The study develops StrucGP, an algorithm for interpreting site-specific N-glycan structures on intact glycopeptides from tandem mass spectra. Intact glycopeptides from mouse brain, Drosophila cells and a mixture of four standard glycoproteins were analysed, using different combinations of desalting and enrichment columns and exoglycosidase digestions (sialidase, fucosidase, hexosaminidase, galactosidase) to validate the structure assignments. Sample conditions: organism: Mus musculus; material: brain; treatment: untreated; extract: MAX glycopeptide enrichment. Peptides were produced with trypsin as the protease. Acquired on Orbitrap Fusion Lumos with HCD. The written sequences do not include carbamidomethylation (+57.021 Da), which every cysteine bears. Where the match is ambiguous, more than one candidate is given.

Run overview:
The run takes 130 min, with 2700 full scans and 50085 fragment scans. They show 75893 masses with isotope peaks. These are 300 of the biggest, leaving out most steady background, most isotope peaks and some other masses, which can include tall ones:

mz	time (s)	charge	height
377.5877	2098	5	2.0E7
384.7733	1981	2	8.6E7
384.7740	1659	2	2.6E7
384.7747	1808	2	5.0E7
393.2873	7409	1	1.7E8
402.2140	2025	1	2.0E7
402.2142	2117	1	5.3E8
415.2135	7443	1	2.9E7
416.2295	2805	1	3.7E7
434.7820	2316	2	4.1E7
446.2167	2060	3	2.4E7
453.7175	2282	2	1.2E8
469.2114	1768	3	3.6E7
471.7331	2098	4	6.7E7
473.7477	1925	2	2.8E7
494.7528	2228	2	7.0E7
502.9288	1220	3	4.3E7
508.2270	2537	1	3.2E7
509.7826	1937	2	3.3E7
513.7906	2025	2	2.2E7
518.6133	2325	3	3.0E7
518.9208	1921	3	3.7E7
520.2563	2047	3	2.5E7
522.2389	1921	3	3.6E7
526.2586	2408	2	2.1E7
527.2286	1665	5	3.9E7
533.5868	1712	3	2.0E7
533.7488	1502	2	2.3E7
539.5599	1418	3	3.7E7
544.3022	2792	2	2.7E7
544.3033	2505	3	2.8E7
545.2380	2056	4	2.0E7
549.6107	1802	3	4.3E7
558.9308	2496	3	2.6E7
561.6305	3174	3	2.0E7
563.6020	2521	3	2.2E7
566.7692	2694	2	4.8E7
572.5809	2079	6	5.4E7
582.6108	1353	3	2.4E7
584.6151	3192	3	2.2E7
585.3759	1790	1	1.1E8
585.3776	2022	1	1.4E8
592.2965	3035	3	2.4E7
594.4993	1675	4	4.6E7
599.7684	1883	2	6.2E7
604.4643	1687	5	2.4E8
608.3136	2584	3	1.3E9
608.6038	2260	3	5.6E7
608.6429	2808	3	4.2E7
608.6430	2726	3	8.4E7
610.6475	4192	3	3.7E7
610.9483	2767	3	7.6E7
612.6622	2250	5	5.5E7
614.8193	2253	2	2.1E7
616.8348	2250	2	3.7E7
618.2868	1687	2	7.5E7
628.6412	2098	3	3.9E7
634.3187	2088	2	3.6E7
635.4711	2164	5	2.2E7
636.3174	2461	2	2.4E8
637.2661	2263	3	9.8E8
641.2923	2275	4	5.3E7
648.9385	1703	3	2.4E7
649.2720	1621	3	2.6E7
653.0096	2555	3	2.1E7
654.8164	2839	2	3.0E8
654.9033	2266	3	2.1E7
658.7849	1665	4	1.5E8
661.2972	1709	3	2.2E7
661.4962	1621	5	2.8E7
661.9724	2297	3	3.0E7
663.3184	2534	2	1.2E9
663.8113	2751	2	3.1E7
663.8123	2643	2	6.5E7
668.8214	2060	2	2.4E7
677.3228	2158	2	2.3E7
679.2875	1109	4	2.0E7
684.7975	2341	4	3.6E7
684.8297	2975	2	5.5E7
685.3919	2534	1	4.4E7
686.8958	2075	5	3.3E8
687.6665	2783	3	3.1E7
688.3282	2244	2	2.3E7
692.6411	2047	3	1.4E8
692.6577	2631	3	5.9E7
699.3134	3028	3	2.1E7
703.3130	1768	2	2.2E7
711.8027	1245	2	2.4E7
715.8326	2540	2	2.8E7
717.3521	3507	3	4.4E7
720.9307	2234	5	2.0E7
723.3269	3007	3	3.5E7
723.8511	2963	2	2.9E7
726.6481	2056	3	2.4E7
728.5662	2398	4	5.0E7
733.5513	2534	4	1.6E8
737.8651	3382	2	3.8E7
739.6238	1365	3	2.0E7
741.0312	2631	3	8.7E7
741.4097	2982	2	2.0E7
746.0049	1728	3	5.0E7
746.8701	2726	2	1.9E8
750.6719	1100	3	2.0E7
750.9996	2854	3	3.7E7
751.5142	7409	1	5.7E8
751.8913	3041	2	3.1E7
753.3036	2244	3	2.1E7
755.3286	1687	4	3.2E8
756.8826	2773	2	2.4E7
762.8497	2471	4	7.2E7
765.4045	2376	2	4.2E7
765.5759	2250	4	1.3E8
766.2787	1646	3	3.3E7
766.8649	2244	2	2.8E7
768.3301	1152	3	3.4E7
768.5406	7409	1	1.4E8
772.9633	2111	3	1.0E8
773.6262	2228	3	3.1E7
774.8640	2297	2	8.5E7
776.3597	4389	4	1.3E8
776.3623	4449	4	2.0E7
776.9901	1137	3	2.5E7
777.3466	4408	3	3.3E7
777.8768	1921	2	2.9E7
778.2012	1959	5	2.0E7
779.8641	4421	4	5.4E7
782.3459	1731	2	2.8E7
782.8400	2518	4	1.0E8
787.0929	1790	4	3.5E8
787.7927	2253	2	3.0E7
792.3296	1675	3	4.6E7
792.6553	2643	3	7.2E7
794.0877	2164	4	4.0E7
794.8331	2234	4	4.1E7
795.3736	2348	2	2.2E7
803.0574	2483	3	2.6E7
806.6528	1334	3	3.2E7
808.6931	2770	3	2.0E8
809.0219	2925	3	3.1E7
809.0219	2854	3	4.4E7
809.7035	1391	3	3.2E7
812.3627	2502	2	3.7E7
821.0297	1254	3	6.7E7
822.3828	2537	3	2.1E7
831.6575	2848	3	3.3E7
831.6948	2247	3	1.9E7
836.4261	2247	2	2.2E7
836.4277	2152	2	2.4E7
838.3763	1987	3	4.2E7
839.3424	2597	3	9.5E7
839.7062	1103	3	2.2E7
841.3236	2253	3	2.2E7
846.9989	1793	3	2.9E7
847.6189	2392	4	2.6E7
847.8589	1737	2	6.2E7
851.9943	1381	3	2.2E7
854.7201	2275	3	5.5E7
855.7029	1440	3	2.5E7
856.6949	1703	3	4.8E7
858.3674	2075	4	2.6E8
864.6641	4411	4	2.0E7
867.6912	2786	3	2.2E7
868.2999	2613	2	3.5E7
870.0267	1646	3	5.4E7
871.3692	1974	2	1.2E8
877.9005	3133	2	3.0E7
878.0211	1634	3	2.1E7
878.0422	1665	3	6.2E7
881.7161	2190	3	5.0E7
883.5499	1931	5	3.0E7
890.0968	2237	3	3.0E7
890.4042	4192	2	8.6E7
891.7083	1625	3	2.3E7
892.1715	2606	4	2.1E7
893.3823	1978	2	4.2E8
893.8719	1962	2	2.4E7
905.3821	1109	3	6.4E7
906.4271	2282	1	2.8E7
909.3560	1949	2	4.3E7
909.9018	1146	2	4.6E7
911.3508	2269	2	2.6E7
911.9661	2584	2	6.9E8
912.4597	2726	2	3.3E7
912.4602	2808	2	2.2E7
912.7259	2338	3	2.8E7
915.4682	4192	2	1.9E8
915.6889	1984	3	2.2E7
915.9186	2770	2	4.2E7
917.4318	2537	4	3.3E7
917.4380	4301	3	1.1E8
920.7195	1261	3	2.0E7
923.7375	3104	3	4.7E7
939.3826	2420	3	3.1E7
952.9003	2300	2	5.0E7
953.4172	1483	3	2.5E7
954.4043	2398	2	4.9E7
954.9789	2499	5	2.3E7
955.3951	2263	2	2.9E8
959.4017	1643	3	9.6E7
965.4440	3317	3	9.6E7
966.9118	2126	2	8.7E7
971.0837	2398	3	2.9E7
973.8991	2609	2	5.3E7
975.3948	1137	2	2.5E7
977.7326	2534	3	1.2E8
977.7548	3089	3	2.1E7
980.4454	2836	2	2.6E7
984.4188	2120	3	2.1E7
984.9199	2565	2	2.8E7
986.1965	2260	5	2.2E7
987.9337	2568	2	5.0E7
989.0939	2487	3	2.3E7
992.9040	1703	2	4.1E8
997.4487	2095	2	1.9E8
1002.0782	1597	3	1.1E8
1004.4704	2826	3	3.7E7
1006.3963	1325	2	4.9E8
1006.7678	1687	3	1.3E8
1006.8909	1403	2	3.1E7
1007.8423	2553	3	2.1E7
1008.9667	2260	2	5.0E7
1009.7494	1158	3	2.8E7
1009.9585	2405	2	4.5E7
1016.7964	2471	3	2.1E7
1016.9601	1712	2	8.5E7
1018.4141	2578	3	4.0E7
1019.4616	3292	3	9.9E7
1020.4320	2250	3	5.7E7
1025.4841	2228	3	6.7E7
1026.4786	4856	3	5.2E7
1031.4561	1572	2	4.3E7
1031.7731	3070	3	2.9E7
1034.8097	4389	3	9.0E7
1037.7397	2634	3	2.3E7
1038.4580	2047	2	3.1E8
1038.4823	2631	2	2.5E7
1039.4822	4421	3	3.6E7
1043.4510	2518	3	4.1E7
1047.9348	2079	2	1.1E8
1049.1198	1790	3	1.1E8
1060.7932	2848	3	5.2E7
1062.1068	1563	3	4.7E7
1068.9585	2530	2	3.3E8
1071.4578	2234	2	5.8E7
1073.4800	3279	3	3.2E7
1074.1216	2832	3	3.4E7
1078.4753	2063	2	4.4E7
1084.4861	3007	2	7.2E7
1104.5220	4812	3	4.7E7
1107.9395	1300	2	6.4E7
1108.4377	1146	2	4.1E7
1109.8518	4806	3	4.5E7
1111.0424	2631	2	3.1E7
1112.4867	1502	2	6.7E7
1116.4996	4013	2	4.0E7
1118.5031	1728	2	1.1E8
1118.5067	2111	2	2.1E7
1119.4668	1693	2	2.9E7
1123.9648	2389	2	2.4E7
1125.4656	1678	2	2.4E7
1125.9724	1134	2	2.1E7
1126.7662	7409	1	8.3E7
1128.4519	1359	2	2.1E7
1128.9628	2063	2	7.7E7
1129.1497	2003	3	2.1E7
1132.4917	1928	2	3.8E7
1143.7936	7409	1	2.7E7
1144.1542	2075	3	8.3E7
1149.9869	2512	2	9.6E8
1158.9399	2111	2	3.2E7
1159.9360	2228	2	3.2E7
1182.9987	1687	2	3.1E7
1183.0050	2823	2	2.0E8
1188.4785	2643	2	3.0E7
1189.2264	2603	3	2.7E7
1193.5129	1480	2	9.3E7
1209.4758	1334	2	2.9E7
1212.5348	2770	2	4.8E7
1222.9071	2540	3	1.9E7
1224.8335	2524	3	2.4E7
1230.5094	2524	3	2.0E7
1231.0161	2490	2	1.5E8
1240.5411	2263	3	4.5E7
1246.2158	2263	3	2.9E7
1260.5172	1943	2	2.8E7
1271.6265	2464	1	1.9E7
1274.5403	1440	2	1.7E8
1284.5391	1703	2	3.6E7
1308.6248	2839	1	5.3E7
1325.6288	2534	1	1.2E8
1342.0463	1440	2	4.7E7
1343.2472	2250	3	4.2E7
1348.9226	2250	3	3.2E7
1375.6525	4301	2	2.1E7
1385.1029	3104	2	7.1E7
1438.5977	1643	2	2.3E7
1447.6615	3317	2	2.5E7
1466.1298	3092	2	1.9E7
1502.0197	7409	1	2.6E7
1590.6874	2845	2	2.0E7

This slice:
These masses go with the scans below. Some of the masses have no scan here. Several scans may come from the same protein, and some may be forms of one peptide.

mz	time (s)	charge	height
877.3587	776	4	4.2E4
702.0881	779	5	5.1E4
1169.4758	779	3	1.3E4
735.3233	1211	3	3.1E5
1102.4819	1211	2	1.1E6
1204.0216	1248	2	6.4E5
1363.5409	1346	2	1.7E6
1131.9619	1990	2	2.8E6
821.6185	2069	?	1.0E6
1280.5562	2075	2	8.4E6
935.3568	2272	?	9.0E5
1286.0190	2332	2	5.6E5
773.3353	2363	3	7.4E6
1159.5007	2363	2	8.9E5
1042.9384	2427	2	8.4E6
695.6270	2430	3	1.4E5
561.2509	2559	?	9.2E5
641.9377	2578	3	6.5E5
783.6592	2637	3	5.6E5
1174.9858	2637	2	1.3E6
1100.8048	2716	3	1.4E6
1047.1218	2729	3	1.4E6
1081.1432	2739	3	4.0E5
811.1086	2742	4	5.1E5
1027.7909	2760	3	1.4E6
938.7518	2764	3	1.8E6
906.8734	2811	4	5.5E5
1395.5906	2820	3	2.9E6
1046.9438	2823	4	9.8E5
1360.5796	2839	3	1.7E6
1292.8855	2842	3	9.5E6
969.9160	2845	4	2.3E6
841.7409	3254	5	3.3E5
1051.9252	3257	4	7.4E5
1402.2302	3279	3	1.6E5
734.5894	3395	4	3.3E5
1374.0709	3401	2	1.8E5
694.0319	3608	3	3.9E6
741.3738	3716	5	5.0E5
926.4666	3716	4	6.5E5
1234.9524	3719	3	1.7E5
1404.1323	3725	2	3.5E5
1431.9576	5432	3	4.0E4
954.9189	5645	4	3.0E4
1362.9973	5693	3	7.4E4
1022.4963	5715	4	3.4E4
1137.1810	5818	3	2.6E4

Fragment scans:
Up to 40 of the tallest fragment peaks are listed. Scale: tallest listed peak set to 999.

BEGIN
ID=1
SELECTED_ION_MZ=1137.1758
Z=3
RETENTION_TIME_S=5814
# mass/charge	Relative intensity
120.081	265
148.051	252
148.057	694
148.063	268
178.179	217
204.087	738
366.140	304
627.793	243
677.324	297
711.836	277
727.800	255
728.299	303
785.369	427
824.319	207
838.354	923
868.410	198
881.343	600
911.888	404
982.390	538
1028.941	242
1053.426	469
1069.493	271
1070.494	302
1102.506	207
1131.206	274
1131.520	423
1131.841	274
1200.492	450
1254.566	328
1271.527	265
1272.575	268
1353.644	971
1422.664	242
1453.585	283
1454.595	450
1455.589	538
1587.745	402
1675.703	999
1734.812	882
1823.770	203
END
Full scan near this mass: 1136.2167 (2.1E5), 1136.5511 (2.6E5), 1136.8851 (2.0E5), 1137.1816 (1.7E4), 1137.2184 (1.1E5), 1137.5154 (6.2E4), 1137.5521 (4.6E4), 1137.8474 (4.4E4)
Proposed peptide: (pyro)-QSFTGHISDINAVSFFPSGYAFATGSDDATCR
Posterior probability: 0.90
Protein: Guanine nucleotide-binding protein subunit beta-4 (Gnb4, P29387)
Fragment ions: y7 at 824.319; y8 +G at 881.343; y9 +T at 982.390; y10 +A at 1053.426; y11 +F at 1200.492; y12 +A at 1271.527; y16 at 1675.703; y16^2 at 838.354; y17^2 +F at 911.888; y19^2 +SF at 1028.941; b10 at 1069.493; b12 +NA at 1254.566; b12^2 at 627.793; b13 +V at 1353.644; b13^2 at 677.324; b15 +SF at 1587.745; b16 +F at 1734.812; b14-H2O at 1422.664; b14-H2O^2 at 711.836; b15-H2O^2 at 785.369; imm F at 120.081; b10 isotope at 1070.494

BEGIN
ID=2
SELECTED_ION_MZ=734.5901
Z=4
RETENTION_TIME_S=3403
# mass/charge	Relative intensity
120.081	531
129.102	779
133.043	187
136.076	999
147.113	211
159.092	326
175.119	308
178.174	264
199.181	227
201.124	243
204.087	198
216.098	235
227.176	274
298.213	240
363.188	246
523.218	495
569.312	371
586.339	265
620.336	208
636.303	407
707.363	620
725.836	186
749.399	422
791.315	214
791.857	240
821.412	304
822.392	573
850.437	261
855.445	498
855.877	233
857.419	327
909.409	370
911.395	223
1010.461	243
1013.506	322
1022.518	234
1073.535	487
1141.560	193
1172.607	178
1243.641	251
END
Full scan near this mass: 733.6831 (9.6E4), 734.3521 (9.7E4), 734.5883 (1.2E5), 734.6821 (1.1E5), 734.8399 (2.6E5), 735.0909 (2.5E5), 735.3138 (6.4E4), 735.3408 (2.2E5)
Proposed peptide: KLVMNYSSSSQEMGDHQYTIICSEK
Posterior probability: 0.90
Protein: Syntaxin-binding protein 5-like (Stxbp5l, Q5DQR4)
Fragment ions: y1 +K at 147.113; y3 +SE at 363.188; y4 +C at 523.218; y5 +I at 636.303; y7 +TI at 850.437; y8 +Y at 1013.506; y9 +Q at 1141.560; y12^2 +GDH at 725.836; y14^2 +EM at 855.877; b5 at 586.339; b6 +Y at 749.399; y1-H2O at 129.102; y15-NH3^2 at 911.395; b5-NH3 at 569.312; imm C(cam) at 133.043; imm Y at 136.076

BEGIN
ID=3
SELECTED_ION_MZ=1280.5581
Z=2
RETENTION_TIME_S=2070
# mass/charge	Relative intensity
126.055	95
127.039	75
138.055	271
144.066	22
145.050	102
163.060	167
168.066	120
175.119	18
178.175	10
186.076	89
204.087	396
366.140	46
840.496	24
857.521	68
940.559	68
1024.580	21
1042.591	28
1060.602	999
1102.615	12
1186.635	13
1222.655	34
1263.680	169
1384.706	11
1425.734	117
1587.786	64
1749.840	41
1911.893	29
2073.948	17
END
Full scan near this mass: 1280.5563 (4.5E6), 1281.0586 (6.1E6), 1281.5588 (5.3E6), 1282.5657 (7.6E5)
Proposed peptide: none found

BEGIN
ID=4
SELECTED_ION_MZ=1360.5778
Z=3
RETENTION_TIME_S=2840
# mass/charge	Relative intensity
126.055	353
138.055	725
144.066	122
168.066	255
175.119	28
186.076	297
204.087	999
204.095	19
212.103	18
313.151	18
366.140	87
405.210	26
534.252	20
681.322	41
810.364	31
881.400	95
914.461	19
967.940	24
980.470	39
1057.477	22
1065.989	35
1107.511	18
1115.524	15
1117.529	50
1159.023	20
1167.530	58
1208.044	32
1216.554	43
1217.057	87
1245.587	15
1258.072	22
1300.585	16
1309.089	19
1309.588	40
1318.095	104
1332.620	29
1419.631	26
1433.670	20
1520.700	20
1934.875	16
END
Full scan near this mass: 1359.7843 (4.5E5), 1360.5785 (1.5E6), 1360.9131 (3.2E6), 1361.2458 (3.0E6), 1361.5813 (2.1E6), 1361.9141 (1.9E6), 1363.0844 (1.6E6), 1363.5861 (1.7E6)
Proposed peptide: SDVPNTSPNSTSQHVAEFETER, glycosylated (about 1648 Da of glycan, composition uncertain)
Posterior probability: 0.90
Protein: Receptor-type tyrosine-protein phosphatase zeta (Ptprz1, B9EKR1)
Fragment ions: y1 +R at 175.119; y3 +TE at 405.210; y4 +E at 534.252; y5 +F at 681.322; y6 +E at 810.364; y7 +A at 881.400; y8 +V at 980.470; y9 +H at 1117.529; y10 +Q at 1245.587; y11 +S at 1332.620; y12 +T at 1433.670; y13 +S at 1520.700; y19^2 at 1065.989; y20^2 +V at 1115.524; y19-NH3^2 at 1057.477; oxonium HexNAc fragment at 138.055; oxonium HexNAc fragment at 144.066; oxonium HexNAc-2H2O at 168.066; oxonium HexNAc-H2O at 186.076; oxonium HexNAc at 204.087; oxonium HexHexNAc at 366.140; Y0^2 at 1216.554; Y1^2 at 1318.095; Y2^2 at 1419.631; int(PN) at 212.103; int(PNT) at 313.151; Y0^2 isotope at 1217.057

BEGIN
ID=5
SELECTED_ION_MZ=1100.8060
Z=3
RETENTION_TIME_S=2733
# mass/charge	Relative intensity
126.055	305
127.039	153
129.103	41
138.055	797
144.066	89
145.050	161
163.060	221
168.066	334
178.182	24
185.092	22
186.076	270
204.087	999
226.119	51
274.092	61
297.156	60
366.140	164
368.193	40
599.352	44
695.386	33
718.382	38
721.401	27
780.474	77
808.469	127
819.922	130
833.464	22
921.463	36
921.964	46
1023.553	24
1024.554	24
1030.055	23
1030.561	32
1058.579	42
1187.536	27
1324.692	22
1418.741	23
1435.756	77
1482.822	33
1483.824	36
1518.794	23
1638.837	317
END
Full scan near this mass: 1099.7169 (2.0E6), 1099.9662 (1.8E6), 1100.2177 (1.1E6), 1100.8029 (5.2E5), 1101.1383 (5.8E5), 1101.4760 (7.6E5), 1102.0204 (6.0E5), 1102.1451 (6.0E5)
Proposed peptide: no reliable match

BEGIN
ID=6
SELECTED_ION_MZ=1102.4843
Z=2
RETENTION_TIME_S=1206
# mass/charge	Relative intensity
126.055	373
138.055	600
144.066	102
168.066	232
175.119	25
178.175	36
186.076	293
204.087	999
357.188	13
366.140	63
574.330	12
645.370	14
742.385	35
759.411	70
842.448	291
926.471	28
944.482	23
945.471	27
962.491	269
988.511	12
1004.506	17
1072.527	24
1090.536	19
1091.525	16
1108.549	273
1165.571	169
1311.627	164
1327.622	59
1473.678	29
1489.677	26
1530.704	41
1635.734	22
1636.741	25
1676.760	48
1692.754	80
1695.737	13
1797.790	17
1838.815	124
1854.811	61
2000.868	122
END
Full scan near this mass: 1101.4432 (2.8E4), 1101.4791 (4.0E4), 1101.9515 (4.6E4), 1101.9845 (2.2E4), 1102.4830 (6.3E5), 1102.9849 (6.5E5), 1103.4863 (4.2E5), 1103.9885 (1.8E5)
Proposed peptide: NASLQAR plus an N-glycan near 1445 Da; its composition is open
Posterior probability: 0.90
Protein: Transmembrane protein 132B (Tmem132b, F7BAB2)
Fragment ions: y1 +R at 175.119; y5 at 574.330; y6 +A at 645.370; y3-NH3 at 357.188; oxonium HexNAc fragment at 138.055; oxonium HexNAc fragment at 144.066; oxonium HexNAc-2H2O at 168.066; oxonium HexNAc-H2O at 186.076; oxonium HexNAc at 204.087; oxonium HexHexNAc at 366.140; Y0 at 759.411; Y1 at 962.491; Y1+Fuc at 1108.549; Y2 at 1165.571; Y2+Fuc at 1311.627; Y3 at 1327.622; Y4 at 1489.677

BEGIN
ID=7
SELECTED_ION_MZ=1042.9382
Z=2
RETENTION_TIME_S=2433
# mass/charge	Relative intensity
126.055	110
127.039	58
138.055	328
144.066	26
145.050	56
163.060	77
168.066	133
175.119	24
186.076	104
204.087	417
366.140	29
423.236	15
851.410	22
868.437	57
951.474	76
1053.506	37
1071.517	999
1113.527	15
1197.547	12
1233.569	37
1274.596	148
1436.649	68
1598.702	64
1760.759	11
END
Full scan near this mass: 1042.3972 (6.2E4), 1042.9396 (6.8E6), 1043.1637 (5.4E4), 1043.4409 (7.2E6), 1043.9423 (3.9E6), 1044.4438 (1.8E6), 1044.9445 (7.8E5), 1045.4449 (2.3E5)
Proposed peptide: MSN(HexNAc2Hex5)ITFR
Posterior probability: 0.90
Protein: Prenylcysteine oxidase 1 (Pcyox1, Q9CQF9)
Fragment ions: y1 +R at 175.119; y3 +TF at 423.236; oxonium HexNAc fragment at 138.055; oxonium HexNAc fragment at 144.066; oxonium HexNAc-2H2O at 168.066; oxonium HexNAc-H2O at 186.076; oxonium HexNAc at 204.087; oxonium HexHexNAc at 366.140; Y0 at 868.437; Y1 at 1071.517; Y2 at 1274.596; Y3 at 1436.649; Y4 at 1598.702; Y5 at 1760.759

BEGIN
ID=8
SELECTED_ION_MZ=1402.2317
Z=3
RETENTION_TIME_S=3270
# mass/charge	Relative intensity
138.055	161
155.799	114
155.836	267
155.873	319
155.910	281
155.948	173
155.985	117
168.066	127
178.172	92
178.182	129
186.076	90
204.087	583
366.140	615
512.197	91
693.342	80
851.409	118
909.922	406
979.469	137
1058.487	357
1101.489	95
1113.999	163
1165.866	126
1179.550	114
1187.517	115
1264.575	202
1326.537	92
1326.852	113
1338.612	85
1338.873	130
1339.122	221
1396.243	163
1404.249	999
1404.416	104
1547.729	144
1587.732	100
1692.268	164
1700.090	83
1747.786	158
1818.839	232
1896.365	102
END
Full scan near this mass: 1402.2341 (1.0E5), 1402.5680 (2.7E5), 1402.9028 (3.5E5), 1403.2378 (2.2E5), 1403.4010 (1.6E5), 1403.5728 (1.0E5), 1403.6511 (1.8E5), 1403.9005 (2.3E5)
Proposed peptide: DLHDDDEDEEMAETADGDSMNVEESSQGSTTSDHLQHK
Posterior probability: 0.60
Runners-up: other (0.40)
Protein: Protein phosphatase inhibitor 2 (Ppp1r2, Q9DCL8), if the peptide is right
Fragment ions: y20^2 at 1101.489; y22^2 +GD at 1187.517; p-H2O^3 at 1396.243

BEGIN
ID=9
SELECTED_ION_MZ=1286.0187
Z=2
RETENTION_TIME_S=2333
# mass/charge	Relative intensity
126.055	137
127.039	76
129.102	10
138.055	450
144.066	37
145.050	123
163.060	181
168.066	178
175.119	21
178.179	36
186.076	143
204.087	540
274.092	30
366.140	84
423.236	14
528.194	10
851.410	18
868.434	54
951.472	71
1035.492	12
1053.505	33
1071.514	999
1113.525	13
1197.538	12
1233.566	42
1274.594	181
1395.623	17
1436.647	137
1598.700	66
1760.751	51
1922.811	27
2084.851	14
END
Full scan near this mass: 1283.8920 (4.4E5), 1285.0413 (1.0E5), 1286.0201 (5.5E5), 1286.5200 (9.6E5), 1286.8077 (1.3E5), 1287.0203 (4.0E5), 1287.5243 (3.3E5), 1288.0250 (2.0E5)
Proposed peptide: MSN(HexNAc2Hex8)ITFR
Posterior probability: 0.90
Protein: Prenylcysteine oxidase 1 (Pcyox1, Q9CQF9)
Fragment ions: y1 +R at 175.119; y3 +TF at 423.236; oxonium HexNAc fragment at 138.055; oxonium HexNAc fragment at 144.066; oxonium HexNAc-2H2O at 168.066; oxonium HexNAc-H2O at 186.076; oxonium HexNAc at 204.087; oxonium HexHexNAc at 366.140; oxonium Hex2HexNAc at 528.194; Y0 at 868.434; Y1 at 1071.514; Y2 at 1274.594; Y3 at 1436.647; Y4 at 1598.700; Y5 at 1760.751

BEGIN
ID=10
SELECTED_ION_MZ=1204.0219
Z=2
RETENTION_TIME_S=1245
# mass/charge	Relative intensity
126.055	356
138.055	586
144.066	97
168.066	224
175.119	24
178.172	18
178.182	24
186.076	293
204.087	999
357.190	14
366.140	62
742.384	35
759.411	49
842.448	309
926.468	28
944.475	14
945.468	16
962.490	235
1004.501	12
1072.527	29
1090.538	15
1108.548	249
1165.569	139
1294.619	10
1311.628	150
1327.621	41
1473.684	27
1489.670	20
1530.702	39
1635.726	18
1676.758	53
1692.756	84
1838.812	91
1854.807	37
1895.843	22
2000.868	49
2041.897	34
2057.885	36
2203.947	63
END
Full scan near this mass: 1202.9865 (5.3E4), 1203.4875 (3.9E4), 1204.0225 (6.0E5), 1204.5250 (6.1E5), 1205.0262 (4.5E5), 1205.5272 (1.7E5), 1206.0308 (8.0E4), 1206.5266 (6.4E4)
Proposed peptide: no confident match

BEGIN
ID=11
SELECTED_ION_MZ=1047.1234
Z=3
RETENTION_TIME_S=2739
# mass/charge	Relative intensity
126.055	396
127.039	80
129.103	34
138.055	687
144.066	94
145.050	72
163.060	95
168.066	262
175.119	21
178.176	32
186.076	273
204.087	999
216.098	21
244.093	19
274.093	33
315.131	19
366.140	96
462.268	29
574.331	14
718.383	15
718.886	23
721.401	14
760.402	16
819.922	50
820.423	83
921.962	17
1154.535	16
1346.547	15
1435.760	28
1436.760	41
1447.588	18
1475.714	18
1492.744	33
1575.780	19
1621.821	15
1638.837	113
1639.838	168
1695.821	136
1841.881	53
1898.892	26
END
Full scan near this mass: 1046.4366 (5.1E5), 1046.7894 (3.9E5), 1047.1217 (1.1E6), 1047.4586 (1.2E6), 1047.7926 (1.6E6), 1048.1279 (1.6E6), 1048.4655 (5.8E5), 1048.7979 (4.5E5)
Proposed peptide: no peptide assigned

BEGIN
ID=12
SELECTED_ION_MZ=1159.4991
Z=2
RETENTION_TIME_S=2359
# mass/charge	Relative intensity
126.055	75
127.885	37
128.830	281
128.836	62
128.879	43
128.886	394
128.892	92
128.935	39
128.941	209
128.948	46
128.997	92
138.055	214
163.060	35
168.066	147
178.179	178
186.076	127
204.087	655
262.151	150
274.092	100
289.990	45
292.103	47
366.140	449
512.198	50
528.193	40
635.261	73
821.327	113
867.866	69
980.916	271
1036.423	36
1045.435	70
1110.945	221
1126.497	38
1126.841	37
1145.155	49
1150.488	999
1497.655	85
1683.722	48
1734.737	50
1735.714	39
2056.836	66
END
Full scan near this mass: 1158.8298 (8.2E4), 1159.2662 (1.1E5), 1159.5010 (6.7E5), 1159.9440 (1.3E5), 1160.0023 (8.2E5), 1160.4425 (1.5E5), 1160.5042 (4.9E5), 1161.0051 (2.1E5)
Proposed peptide: EVEPEPTEEKDVDADEEDSR
Posterior probability: 0.90
Protein: Eukaryotic translation initiation factor 2 subunit 2 (Eif2s2, Q99L45)
Fragment ions: y2 +SR at 262.151; y5 +EED at 635.261; y7 +AD at 821.327; y15 at 1734.737; y15^2 at 867.866; y17^2 +PE at 980.916; y18^2 +E at 1045.435; b13 at 1497.655; b15 +AD at 1683.722; b18 +EED at 2056.836; y18-H2O^2 at 1036.423; p-H2O^2 at 1150.488

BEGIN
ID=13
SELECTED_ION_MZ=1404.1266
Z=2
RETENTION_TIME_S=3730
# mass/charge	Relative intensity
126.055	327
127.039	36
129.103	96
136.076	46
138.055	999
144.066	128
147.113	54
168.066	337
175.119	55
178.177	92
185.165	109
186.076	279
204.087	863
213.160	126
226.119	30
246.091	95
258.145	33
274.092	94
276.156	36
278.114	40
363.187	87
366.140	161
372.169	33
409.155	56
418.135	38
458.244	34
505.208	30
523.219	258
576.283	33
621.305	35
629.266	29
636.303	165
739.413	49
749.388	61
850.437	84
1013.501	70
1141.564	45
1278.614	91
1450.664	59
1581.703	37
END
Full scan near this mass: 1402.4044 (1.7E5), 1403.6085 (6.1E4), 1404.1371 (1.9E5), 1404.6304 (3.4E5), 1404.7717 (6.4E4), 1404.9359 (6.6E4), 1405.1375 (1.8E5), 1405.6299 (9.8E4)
Compared with scan 2, this peptide measures about 128.09 Da lighter. The peaks in common include that scan's y1, y3, y4, y5, y7, y8 and y9. Moved by the same mass: scan 2's b5 to 458.244 (b4 here), b6 to 621.305 (b5 here).
Proposed peptide: LVMNYSSSSQEMGDHQYTIICSEK
Posterior probability: 0.99
Protein: Syntaxin-binding protein 5-like (Stxbp5l, Q5DQR4)
Fragment ions: y1 +K at 147.113; y2 +E at 276.156; y3 +S at 363.187; y4 +C at 523.219; y5 +I at 636.303; y6 +I at 749.388; y7 +T at 850.437; y8 +Y at 1013.501; y9 +Q at 1141.564; y10 +H at 1278.614; y12 +GD at 1450.664; y13 +M at 1581.703; b2 +LV at 213.160; b4 +MN at 458.244; b5 +Y at 621.305; y1-H2O at 129.103; y2-H2O at 258.145; y4-H2O at 505.208; a2 at 185.165; int(MNY) at 409.155; imm Y at 136.076

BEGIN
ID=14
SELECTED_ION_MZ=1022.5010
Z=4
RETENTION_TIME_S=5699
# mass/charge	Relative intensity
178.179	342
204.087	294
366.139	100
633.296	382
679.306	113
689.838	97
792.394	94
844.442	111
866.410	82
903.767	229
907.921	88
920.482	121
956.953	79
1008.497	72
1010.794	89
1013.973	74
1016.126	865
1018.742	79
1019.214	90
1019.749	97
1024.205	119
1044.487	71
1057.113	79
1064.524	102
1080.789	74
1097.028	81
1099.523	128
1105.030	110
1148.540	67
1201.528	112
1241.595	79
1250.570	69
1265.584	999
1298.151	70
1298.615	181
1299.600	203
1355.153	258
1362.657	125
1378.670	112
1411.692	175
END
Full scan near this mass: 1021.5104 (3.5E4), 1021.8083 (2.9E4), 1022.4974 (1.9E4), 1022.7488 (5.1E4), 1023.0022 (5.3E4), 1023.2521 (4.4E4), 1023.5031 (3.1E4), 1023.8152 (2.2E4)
Proposed peptide: AYSGSQIDILIDQGKDDEFLSN(deam)GQLLPDNFIAACTEK
Posterior probability: 0.40
Runners-up: other (0.60)
Protein: S-formylglutathione hydrolase (Esd, Q9R0P3), if the peptide is right
Fragment ions: y6 at 679.306; y7 +I at 792.394; y11 at 1265.584; y11^2 at 633.296; y12 +L at 1378.670; y12^2 at 689.838; b20^2 at 1105.030; b24^2 at 1298.615; b25^2 +L at 1355.153; b26^2 +L at 1411.692

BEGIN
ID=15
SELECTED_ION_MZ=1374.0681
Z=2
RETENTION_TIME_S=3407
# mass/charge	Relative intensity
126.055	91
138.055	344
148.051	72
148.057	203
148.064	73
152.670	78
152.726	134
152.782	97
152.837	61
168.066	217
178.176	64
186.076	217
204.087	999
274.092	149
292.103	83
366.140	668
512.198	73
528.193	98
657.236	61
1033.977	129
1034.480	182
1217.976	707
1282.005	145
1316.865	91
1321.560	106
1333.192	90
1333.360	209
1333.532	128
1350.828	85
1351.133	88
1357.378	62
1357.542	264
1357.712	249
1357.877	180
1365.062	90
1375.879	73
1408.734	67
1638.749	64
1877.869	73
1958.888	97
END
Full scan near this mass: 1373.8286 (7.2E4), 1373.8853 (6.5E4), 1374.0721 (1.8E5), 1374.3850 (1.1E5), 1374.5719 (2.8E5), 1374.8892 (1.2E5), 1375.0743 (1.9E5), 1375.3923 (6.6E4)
Proposed peptide: LAQPGMGGAEAEDEEDAEEDEDAAAAR
Posterior probability: 0.60
Runners-up: other (0.40)
Protein: Dapper homolog 3 (Dact3, Q0PHV7), if the peptide is right
Fragment ions: y24^2 at 1217.976; y25^2 +Q at 1282.005; p-H2O^2 at 1365.062

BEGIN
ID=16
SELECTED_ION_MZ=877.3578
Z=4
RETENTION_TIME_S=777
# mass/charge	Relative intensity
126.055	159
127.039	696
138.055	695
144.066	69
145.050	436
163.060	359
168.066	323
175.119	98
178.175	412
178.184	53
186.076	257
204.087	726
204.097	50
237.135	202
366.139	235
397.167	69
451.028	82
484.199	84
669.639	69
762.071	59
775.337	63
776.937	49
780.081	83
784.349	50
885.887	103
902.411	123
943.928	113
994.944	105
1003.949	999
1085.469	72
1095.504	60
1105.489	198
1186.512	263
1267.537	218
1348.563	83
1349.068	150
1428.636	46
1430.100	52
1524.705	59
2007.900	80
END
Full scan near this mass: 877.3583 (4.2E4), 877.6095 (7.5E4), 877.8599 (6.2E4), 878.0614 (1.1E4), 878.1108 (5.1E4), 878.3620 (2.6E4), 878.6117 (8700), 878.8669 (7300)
Proposed peptide: VHCSPGHHYN(HexNAc2Hex8)TTTHR
Posterior probability: 0.90
Protein: Signal peptide, CUB and EGF-like domain-containing protein 1 (Scube1, Q6NZL8)
Fragment ions: y1 +R at 175.119; y13^2 at 784.349; b2 +VH at 237.135; b3 +C at 397.167; b4 +S at 484.199; b7 +PGH at 775.337; oxonium HexNAc fragment at 138.055; oxonium HexNAc fragment at 144.066; oxonium HexNAc-2H2O at 168.066; oxonium HexNAc-H2O at 186.076; oxonium HexNAc at 204.087; oxonium HexHexNAc at 366.139; Y1^3 at 669.639; Y0^2 at 902.411; Y1^2 at 1003.949; Y2^2 at 1105.489; Y3^2 at 1186.512; Y4^2 at 1267.537; Y5^2 at 1348.563; Y5^2 isotope at 1349.068

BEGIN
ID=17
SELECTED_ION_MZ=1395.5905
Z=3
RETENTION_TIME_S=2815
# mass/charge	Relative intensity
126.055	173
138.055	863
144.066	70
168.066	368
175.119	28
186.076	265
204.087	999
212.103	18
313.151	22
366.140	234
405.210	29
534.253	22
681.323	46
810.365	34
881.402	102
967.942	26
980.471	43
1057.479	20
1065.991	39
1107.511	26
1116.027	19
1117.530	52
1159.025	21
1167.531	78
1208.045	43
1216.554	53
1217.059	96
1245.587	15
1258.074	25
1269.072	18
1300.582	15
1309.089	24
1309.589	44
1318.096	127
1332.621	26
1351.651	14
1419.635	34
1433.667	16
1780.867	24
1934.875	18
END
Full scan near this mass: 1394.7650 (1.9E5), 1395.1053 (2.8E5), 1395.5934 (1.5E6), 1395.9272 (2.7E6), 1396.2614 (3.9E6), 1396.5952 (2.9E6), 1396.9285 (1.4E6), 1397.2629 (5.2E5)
Proposed peptide: SDVPNTSPNSTSQHVAEFETER plus an N-glycan near 1753 Da; its composition is open
Posterior probability: 0.90
Protein: Receptor-type tyrosine-protein phosphatase zeta (Ptprz1, B9EKR1)
Fragment ions: y1 +R at 175.119; y3 +TE at 405.210; y4 +E at 534.253; y5 +F at 681.323; y6 +E at 810.365; y7 +A at 881.402; y8 +V at 980.471; y9 +H at 1117.530; y10 +Q at 1245.587; y11 +S at 1332.621; y12 +T at 1433.667; y19^2 at 1065.991; y19-NH3^2 at 1057.479; oxonium HexNAc fragment at 138.055; oxonium HexNAc fragment at 144.066; oxonium HexNAc-2H2O at 168.066; oxonium HexNAc-H2O at 186.076; oxonium HexNAc at 204.087; oxonium HexHexNAc at 366.140; Y0^2 at 1216.554; Y1^2 at 1318.096; Y2^2 at 1419.635; int(PN) at 212.103; int(PNT) at 313.151; Y0^2 isotope at 1217.059

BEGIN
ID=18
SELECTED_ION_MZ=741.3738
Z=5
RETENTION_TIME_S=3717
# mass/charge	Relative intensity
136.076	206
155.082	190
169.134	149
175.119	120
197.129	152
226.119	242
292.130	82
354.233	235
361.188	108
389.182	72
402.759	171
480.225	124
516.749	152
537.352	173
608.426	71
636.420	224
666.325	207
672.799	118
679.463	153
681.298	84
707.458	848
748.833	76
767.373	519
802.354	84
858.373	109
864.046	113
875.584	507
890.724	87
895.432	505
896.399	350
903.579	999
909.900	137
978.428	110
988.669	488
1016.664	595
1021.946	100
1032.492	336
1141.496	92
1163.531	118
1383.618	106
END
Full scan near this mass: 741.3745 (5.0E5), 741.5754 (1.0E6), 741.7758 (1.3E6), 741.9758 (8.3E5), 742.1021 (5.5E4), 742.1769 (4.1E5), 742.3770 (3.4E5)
Proposed peptide: RPGIIVAPVLPGAYQQSHSQGYGYMHQTSVSSMR
Posterior probability: 0.99
Protein: LIM zinc-binding domain-containing Nebulette (Nebl, Q9DC07)
Fragment ions: y1 +R at 175.119; y4 +SSM at 480.225; y6 +SV at 666.325; y7 +T at 767.373; y8 +Q at 895.432; y9 +H at 1032.492; y9^2 at 516.749; y10 +M at 1163.531; y12 +GY at 1383.618; y14^2 +GY at 802.354; y16^2 +SQ at 909.900; y17^2 +H at 978.428; y18^2 +S at 1021.946; y23^3 at 864.046; y24^3 +P at 896.399; b5 at 537.352; b6 +V at 636.420; b7 +A at 707.458; b7^2 at 354.233; b8^2 +P at 402.759; b9 +V at 903.579; b10 +L at 1016.664; y20-NH3^2 at 1141.496; a6 at 608.426; a7 at 679.463; a9 at 875.584; a10 at 988.669; int(PG) at 155.082; int(PV-CO) at 169.134; int(PV) at 197.129; int(PGA) at 226.119; int(YQ) at 292.130; int(PGAY) at 389.182; imm Y at 136.076

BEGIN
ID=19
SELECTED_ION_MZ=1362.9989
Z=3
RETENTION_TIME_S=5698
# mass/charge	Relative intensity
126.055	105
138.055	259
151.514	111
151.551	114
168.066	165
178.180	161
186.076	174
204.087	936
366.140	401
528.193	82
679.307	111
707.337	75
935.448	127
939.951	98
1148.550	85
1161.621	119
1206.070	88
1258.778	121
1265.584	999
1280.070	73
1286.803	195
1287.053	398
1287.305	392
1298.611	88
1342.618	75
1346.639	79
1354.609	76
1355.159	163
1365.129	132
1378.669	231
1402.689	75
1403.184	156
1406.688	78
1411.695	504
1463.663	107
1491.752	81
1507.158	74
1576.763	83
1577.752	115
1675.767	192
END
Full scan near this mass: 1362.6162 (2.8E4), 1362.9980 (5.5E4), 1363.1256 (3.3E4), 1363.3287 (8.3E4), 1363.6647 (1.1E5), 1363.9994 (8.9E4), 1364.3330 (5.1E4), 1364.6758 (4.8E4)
Proposed peptide: AYSGSQIDILIDQGKDDEFLSN(deam)GQLLPDNFIAACTEK
Posterior probability: 0.85
Runners-up: other (0.15)
Protein: S-formylglutathione hydrolase (Esd, Q9R0P3)
Fragment ions: y6 at 679.307; y11 at 1265.584; y12 +L at 1378.669; y13 +L at 1491.752; y17^2 at 939.951; y26^2 at 1463.663; y28^2 +LI at 1576.763; b7 at 707.337; b9 +DI at 935.448; b11 +LI at 1161.621; b21^2 at 1148.550; b22^2 +N(deam) at 1206.070; b24^2 +GQ at 1298.611; b25^2 +L at 1355.159; b26^2 +L at 1411.695; b25-NH3^2 at 1346.639; b26-H2O^2 at 1402.689; b26-NH3^2 at 1403.184

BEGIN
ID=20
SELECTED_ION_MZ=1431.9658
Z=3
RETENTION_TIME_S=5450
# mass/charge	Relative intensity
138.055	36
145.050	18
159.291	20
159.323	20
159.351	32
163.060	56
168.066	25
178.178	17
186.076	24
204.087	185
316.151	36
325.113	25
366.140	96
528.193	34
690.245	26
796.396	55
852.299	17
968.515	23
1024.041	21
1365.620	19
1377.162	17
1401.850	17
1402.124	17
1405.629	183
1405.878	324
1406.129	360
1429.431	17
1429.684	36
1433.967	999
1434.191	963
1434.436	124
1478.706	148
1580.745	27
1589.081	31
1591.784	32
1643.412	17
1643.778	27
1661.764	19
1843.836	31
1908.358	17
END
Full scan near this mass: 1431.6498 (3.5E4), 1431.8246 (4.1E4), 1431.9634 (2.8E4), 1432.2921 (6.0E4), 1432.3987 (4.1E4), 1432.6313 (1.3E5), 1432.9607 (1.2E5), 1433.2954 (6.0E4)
Proposed peptide: no confident match

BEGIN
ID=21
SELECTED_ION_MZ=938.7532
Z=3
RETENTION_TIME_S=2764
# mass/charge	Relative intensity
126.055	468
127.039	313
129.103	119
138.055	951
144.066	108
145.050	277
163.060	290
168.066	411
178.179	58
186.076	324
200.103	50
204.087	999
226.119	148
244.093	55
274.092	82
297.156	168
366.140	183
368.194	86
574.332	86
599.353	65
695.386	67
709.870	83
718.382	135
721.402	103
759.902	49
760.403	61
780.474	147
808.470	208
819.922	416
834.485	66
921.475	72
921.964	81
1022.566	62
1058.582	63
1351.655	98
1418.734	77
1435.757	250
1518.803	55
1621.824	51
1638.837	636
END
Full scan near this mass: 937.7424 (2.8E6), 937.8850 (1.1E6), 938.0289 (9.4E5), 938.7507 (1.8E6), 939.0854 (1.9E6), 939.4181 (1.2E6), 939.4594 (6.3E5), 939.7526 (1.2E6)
Proposed peptide: GELN(HexNAc2Hex6)STLFSSRPK
Posterior probability: 0.90
Protein: Prenylcysteine oxidase 1 (Pcyox1, Q9CQF9)
Fragment ions: y5 at 574.332; y6 +F at 721.402; y7 +L at 834.485; y9 +ST at 1022.566; y1-H2O at 129.103; oxonium HexNAc fragment at 138.055; oxonium HexNAc fragment at 144.066; oxonium HexNAc-2H2O at 168.066; oxonium HexNAc-H2O at 186.076; oxonium HexNAc at 204.087; oxonium HexHexNAc at 366.140; Y0^2 at 718.382; Y1^2 at 819.922; Y2^2 at 921.475; Y0 at 1435.757; Y1 at 1638.837

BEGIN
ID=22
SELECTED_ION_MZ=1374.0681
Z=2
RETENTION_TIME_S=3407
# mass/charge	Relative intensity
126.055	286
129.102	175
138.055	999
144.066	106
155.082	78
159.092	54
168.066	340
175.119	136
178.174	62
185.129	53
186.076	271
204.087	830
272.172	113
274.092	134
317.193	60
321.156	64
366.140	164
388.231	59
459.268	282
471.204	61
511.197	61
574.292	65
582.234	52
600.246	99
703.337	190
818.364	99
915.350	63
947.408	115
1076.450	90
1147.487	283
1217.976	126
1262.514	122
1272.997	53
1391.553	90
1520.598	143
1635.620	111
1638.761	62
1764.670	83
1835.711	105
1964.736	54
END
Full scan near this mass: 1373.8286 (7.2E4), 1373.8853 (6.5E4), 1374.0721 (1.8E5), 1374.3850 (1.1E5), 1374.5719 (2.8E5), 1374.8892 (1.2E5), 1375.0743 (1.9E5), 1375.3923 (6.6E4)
Proposed peptide: LAQPGMGGAEAEDEEDAEEDEDAAAAR
Posterior probability: 0.99
Protein: Dapper homolog 3 (Dact3, Q0PHV7)
Fragment ions: y1 +R at 175.119; y3 +AA at 317.193; y4 +A at 388.231; y5 +A at 459.268; y6 +D at 574.292; y7 +E at 703.337; y8 +D at 818.364; y9 +E at 947.408; y10 +E at 1076.450; y11 +A at 1147.487; y12 +D at 1262.514; y13 +E at 1391.553; y14 +E at 1520.598; y15 +D at 1635.620; y16 +E at 1764.670; y17 +A at 1835.711; y18 +E at 1964.736; y24^2 at 1217.976; b2 +LA at 185.129; y25-H2O^2 at 1272.997; int(PGMGGA) at 471.204

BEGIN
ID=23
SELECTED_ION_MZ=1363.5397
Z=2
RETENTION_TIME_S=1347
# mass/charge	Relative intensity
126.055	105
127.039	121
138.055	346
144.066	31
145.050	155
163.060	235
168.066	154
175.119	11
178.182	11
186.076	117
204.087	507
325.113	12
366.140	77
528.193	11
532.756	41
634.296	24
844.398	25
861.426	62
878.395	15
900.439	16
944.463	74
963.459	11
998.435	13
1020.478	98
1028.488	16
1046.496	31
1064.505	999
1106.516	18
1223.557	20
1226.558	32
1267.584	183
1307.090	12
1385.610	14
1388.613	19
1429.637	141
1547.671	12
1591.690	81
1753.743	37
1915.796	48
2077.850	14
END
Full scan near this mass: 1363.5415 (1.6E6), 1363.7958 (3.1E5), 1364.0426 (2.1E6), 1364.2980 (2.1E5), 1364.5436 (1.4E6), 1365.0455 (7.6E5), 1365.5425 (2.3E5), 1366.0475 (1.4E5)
Proposed peptide: no peptide assigned

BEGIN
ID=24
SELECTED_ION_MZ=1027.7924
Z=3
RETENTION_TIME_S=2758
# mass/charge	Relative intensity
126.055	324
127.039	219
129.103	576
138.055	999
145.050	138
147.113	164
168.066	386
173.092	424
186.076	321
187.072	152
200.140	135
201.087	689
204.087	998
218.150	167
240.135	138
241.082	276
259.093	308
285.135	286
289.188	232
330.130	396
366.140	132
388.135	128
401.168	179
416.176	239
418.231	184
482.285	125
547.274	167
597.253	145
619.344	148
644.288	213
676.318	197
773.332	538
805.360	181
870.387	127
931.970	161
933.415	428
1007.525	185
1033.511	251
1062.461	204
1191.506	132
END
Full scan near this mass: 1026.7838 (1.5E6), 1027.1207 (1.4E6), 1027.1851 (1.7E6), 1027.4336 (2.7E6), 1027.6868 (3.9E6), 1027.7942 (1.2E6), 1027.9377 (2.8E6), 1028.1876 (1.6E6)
Proposed peptide: FHMVQN(HexNAc2Hex5)VSMAVHHIGR as its M+2 isotope
Posterior probability: 0.90
Protein: Plexin-D1 (Plxnd1, Q3UH93)
Fragment ions: y4 at 482.285; y5 +H at 619.344; y9 at 1007.525; b2 +FH at 285.135; b3 +M at 416.176; oxonium HexNAc fragment at 138.055; oxonium HexNAc-2H2O at 168.066; oxonium HexNAc-H2O at 186.076; oxonium HexNAc at 204.087; oxonium HexHexNAc at 366.140; Y0^2 at 931.970; Y1^2 at 1033.511

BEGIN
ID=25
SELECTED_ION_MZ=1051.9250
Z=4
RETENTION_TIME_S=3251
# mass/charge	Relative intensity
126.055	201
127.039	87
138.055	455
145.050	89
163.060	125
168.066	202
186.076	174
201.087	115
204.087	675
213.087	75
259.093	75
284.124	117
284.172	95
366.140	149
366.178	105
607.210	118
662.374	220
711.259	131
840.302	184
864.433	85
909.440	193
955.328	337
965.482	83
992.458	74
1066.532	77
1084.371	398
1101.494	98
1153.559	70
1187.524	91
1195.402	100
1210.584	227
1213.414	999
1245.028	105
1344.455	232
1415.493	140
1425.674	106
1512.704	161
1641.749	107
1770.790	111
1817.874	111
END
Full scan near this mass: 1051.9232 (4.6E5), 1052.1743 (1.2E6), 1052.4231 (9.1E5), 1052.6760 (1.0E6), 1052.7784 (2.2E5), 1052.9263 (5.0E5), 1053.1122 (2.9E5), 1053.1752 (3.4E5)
Proposed peptide: DLHDDDEDEEMAETADGDSMNVEESSQGSTTSDHLQHK
Posterior probability: 0.99
Protein: Protein phosphatase inhibitor 2 (Ppp1r2, Q9DCL8)
Fragment ions: y2 +HK at 284.172; y5 +HLQ at 662.374; y7 +SD at 864.433; y8 +T at 965.482; y9 +T at 1066.532; y10 +S at 1153.559; y11 +G at 1210.584; y13 +SQ at 1425.674; y14 +S at 1512.704; y15 +E at 1641.749; y16 +E at 1770.790; y18^2 +NV at 992.458; y20^2 +SM at 1101.494; y22^2 +GD at 1187.524; y23^2 +D at 1245.028; b3 +DLH at 366.178; b6 +DDD at 711.259; b7 +E at 840.302; b8 +D at 955.328; b9 +E at 1084.371; b10 +E at 1213.414; b10^2 at 607.210; b11 +M at 1344.455; b12 +A at 1415.493; b10-H2O at 1195.402; int(AE) at 201.087; int(EE) at 259.093

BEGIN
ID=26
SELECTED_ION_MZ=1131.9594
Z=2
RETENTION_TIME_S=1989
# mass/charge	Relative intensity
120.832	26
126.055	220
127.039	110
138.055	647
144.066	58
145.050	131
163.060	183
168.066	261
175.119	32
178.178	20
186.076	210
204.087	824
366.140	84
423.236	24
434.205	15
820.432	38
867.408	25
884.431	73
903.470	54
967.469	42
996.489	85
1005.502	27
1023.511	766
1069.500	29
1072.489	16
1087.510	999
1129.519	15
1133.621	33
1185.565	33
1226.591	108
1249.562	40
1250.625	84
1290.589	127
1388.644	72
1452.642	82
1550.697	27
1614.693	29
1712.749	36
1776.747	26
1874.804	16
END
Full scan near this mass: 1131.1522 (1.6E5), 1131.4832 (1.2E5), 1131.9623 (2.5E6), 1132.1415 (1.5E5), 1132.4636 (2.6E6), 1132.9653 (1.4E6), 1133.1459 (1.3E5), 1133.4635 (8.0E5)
Proposed peptide: M(ox)SN(HexNAc2Hex6)ITFR
Posterior probability: 0.90
Protein: Prenylcysteine oxidase 1 (Pcyox1, Q9CQF9)
Fragment ions: y1 +R at 175.119; y3 +TF at 423.236; oxonium HexNAc fragment at 138.055; oxonium HexNAc fragment at 144.066; oxonium HexNAc-2H2O at 168.066; oxonium HexNAc-H2O at 186.076; oxonium HexNAc at 204.087; oxonium HexHexNAc at 366.140; Y0 at 884.431; Y1 at 1087.510; Y2 at 1290.589; Y3 at 1452.642; Y4 at 1614.693; Y5 at 1776.747

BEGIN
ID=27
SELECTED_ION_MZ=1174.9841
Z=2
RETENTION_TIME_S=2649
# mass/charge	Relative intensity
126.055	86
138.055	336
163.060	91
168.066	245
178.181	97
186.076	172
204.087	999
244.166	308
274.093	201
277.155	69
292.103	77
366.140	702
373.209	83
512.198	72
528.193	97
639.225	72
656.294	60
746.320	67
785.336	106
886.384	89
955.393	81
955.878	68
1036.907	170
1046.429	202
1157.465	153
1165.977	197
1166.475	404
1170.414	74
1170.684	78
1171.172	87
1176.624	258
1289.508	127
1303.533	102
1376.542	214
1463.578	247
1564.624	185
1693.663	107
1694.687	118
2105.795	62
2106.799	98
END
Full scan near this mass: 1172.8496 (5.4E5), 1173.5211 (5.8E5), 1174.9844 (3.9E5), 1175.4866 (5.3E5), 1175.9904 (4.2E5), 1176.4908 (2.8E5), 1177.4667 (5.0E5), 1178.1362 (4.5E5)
Proposed peptide: IYYSEETSSDQGNEDEEEPK
Posterior probability: 0.99
Protein: 1-phosphatidylinositol 4,5-bisphosphate phosphodiesterase gamma-1 (Plcg1, Q62077)
Fragment ions: y2 +PK at 244.166; y3 +E at 373.209; y6 +DEE at 746.320; y9 +GNE at 1046.429; y11 +DQ at 1289.508; y12 +S at 1376.542; y13 +S at 1463.578; y14 +T at 1564.624; y15 +E at 1693.663; y18^2 +YSE at 1036.907; b2 +IY at 277.155; b5 +YSE at 656.294; b6 +E at 785.336; b7 +T at 886.384; b11 at 1303.533; b18 at 2105.795; b10-H2O at 1157.465; p-H2O^2 at 1165.977; p-NH3^2 at 1166.475; b18 isotope at 2106.799

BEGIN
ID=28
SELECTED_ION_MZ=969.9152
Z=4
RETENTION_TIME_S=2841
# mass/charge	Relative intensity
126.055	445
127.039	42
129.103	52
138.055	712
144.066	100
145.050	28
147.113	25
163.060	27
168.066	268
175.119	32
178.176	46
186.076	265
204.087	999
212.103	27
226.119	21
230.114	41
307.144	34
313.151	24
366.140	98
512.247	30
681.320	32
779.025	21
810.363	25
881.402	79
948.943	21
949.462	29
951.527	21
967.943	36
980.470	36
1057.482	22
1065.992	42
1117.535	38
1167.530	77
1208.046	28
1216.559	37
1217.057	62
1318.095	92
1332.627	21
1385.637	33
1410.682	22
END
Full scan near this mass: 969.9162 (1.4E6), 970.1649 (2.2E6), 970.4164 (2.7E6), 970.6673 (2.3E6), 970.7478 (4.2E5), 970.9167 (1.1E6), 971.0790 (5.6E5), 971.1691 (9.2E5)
Proposed peptide: SDVPNTSPNSTSQHVAEFETER plus an N-glycan near 1445 Da; its composition is open
Posterior probability: 0.90
Protein: Receptor-type tyrosine-protein phosphatase zeta (Ptprz1, B9EKR1)
Fragment ions: y1 +R at 175.119; y5 at 681.320; y6 +E at 810.363; y7 +A at 881.402; y8 +V at 980.470; y9 +H at 1117.535; y11 +SQ at 1332.627; y19^2 at 1065.992; y19-NH3^2 at 1057.482; oxonium HexNAc fragment at 138.055; oxonium HexNAc fragment at 144.066; oxonium HexNAc-2H2O at 168.066; oxonium HexNAc-H2O at 186.076; oxonium HexNAc at 204.087; oxonium HexHexNAc at 366.140; Y0^2 at 1216.559; Y1^2 at 1318.095; int(PN) at 212.103; int(PNT) at 313.151; Y0^2 isotope at 1217.057

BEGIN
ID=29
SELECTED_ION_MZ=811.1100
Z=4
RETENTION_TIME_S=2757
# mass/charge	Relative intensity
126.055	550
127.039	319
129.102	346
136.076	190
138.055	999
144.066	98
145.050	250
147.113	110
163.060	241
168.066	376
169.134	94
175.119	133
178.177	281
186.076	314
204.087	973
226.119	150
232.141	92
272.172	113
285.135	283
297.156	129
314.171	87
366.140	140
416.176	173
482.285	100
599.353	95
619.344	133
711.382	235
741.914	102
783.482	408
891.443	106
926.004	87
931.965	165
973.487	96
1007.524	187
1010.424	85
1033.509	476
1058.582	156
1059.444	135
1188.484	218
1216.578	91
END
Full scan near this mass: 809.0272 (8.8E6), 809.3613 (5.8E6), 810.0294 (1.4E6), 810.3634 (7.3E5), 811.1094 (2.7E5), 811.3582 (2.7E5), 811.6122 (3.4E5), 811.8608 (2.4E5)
Proposed peptide: FHMVQN(HexNAc2Hex6)VSMAVHHIGR
Posterior probability: 0.90
Protein: Plexin-D1 (Plxnd1, Q3UH93)
Fragment ions: y1 +R at 175.119; y2 +G at 232.141; y4 +HI at 482.285; y5 +H at 619.344; y9 at 1007.524; b2 +FH at 285.135; b3 +M at 416.176; oxonium HexNAc fragment at 138.055; oxonium HexNAc fragment at 144.066; oxonium HexNAc-2H2O at 168.066; oxonium HexNAc-H2O at 186.076; oxonium HexNAc at 204.087; oxonium HexHexNAc at 366.140; Y0^2 at 931.965; Y1^2 at 1033.509

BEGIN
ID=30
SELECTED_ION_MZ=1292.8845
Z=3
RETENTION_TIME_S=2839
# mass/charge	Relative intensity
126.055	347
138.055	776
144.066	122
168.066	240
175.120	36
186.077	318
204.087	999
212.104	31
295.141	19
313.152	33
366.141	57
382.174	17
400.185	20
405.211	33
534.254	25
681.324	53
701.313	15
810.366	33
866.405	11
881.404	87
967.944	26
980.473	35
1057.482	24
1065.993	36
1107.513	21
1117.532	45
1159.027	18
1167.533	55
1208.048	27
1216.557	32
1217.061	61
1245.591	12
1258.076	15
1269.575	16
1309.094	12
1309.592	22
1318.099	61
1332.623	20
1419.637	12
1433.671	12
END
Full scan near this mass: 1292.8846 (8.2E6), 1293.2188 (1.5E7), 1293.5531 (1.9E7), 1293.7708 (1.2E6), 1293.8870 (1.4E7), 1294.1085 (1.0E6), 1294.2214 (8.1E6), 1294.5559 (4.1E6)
Proposed peptide: SDVPNTSPNSTSQHVAEFETER with an N-glycan of about 1445 Da, composition not settled
Posterior probability: 0.90
Protein: Receptor-type tyrosine-protein phosphatase zeta (Ptprz1, B9EKR1)
Fragment ions: y1 +R at 175.120; y3 +TE at 405.211; y4 +E at 534.254; y5 +F at 681.324; y6 +E at 810.366; y7 +A at 881.404; y8 +V at 980.473; y9 +H at 1117.532; y10 +Q at 1245.591; y11 +S at 1332.623; y12 +T at 1433.671; y15^2 +PNS at 866.405; y19^2 at 1065.993; b7 at 701.313; y19-NH3^2 at 1057.482; oxonium HexNAc fragment at 138.055; oxonium HexNAc fragment at 144.066; oxonium HexNAc-2H2O at 168.066; oxonium HexNAc-H2O at 186.077; oxonium HexNAc at 204.087; oxonium HexHexNAc at 366.141; Y0^2 at 1216.557; Y1^2 at 1318.099; Y2^2 at 1419.637; int(PN) at 212.104; int(PNT-H2O) at 295.141; int(PNT) at 313.152; int(PNTS) at 400.185; Y0^2 isotope at 1217.061

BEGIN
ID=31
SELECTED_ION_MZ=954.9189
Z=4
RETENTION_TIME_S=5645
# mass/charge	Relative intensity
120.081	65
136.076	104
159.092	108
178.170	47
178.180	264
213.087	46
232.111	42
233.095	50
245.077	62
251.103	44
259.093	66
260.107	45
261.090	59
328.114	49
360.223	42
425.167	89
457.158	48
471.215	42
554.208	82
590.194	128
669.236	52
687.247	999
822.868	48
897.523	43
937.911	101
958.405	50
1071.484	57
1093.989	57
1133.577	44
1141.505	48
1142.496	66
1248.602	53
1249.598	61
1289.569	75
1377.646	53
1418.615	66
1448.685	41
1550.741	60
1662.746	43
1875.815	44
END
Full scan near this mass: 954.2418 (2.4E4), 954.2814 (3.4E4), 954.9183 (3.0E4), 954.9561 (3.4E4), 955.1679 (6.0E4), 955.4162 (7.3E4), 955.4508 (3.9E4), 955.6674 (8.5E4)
Proposed peptide: FWHDSDAVLGHFSYPDPSQWTDEELGIPPDDED
Posterior probability: 0.90
Protein: NADH dehydrogenase [ubiquinone] 1 beta subcomplex subunit 2, mitochondrial (Ndufb2, Q9CPU2)
Fragment ions: y5 at 590.194; y6 +P at 687.247; b3 +FWH at 471.215; b8 at 958.405; b9 +L at 1071.484; b14 at 1662.746; b16^2 +PD at 937.911; b19^2 +PSQ at 1093.989; y2-H2O at 245.077; y6-H2O at 669.236; b14-H2O^2 at 822.868; int(PD) at 213.087; int(SY) at 251.103; int(EE) at 259.093; int(PDD) at 328.114; int(PPDD) at 425.167; int(PDDE) at 457.158; int(PPDDE) at 554.208; imm F at 120.081; imm Y at 136.076; imm W at 159.092

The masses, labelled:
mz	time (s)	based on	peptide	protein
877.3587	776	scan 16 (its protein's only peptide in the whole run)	VHCSPGHHYN(HexNAc2Hex8)TTTHR	Scube1 (rests on one peptide)
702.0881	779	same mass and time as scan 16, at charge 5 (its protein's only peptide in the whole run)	VHCSPGHHYN(HexNAc2Hex8)TTTHR	Scube1 (rests on one peptide)
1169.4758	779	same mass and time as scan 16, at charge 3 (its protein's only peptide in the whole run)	VHCSPGHHYN(HexNAc2Hex8)TTTHR	Scube1 (rests on one peptide)
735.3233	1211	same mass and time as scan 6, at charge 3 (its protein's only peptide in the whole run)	NASLQAR, glycosylated (about 1445 Da of glycan, composition uncertain)	Tmem132b (rests on one peptide)
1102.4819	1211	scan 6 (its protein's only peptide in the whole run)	NASLQAR carrying about 1445 Da of N-glycan of unsettled composition	Tmem132b (rests on one peptide)
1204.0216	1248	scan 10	unknown	-
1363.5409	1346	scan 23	unknown	-
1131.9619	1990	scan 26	M(ox)SN(HexNAc2Hex6)ITFR	Pcyox1
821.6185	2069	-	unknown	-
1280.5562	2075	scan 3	unknown	-
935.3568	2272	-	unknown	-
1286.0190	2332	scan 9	MSN(HexNAc2Hex8)ITFR	Pcyox1
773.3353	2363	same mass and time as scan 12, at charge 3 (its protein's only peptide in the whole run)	EVEPEPTEEKDVDADEEDSR	Eif2s2 (rests on one peptide)
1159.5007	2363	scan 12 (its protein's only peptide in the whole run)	EVEPEPTEEKDVDADEEDSR	Eif2s2 (rests on one peptide)
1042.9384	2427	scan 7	MSN(HexNAc2Hex5)ITFR	Pcyox1
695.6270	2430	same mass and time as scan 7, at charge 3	MSN(HexNAc2Hex5)ITFR	Pcyox1
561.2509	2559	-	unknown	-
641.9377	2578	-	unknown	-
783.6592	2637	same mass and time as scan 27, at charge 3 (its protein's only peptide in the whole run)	IYYSEETSSDQGNEDEEEPK	Plcg1 (rests on one peptide)
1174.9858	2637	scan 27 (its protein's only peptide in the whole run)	IYYSEETSSDQGNEDEEEPK	Plcg1 (rests on one peptide)
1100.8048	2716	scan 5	unknown	-
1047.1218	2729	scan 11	unknown	-
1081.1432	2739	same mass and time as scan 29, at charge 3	FHMVQN(HexNAc2Hex6)VSMAVHHIGR	Plxnd1
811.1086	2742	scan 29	FHMVQN(HexNAc2Hex6)VSMAVHHIGR	Plxnd1
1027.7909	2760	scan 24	FHMVQN(HexNAc2Hex5)VSMAVHHIGR as its M+2 isotope	Plxnd1
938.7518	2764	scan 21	GELN(HexNAc2Hex6)STLFSSRPK	Pcyox1
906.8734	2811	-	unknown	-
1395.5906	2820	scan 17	SDVPNTSPNSTSQHVAEFETER plus an N-glycan near 1753 Da; its composition is open	Ptprz1
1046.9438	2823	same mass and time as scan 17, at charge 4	SDVPNTSPNSTSQHVAEFETER carrying about 1753 Da of N-glycan of unsettled composition	Ptprz1
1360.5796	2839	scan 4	SDVPNTSPNSTSQHVAEFETER, glycosylated (about 1648 Da of glycan, composition uncertain)	Ptprz1
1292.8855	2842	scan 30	SDVPNTSPNSTSQHVAEFETER plus an N-glycan near 1445 Da; its composition is open	Ptprz1
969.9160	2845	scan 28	SDVPNTSPNSTSQHVAEFETER carrying about 1445 Da of N-glycan of unsettled composition	Ptprz1
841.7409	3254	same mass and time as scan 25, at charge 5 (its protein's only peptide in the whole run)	DLHDDDEDEEMAETADGDSMNVEESSQGSTTSDHLQHK	Ppp1r2 (rests on one peptide)
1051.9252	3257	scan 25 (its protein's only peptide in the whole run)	DLHDDDEDEEMAETADGDSMNVEESSQGSTTSDHLQHK	Ppp1r2 (rests on one peptide)
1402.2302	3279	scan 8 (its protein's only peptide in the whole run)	DLHDDDEDEEMAETADGDSMNVEESSQGSTTSDHLQHK (uncertain)	Ppp1r2, if the peptide is right (rests on one peptide)
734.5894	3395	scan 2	KLVMNYSSSSQEMGDHQYTIICSEK	Stxbp5l
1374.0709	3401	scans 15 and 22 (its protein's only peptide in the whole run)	LAQPGMGGAEAEDEEDAEEDEDAAAAR	Dact3 (rests on one peptide)
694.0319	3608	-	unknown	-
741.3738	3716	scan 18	RPGIIVAPVLPGAYQQSHSQGYGYMHQTSVSSMR	Nebl
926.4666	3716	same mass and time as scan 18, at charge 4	RPGIIVAPVLPGAYQQSHSQGYGYMHQTSVSSMR	Nebl
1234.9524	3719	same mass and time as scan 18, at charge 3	RPGIIVAPVLPGAYQQSHSQGYGYMHQTSVSSMR	Nebl
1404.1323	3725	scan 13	LVMNYSSSSQEMGDHQYTIICSEK	Stxbp5l
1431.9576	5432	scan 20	unknown	-
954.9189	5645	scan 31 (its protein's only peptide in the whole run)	FWHDSDAVLGHFSYPDPSQWTDEELGIPPDDED	Ndufb2 (rests on one peptide)
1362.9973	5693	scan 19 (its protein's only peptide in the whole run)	AYSGSQIDILIDQGKDDEFLSN(deam)GQLLPDNFIAACTEK	Esd (rests on one peptide)
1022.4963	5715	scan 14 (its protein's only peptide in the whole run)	AYSGSQIDILIDQGKDDEFLSN(deam)GQLLPDNFIAACTEK (only a guess)	Esd, if the peptide is right (rests on one peptide)
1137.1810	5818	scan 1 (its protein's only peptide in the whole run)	(pyro)-QSFTGHISDINAVSFFPSGYAFATGSDDATCR	Gnb4 (rests on one peptide)

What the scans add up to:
- Scans 2 and 13: 2 peptides of Syntaxin-binding protein 5-like (Stxbp5l, Q5DQR4). These scans cover residues 931-955 of its 1185 residues.
- Scans 7, 9, 21 and 26: 2 peptides of Prenylcysteine oxidase 1 (Pcyox1, Q9CQF9). These scans cover residues 321-327 and 350-362 of its 505 residues.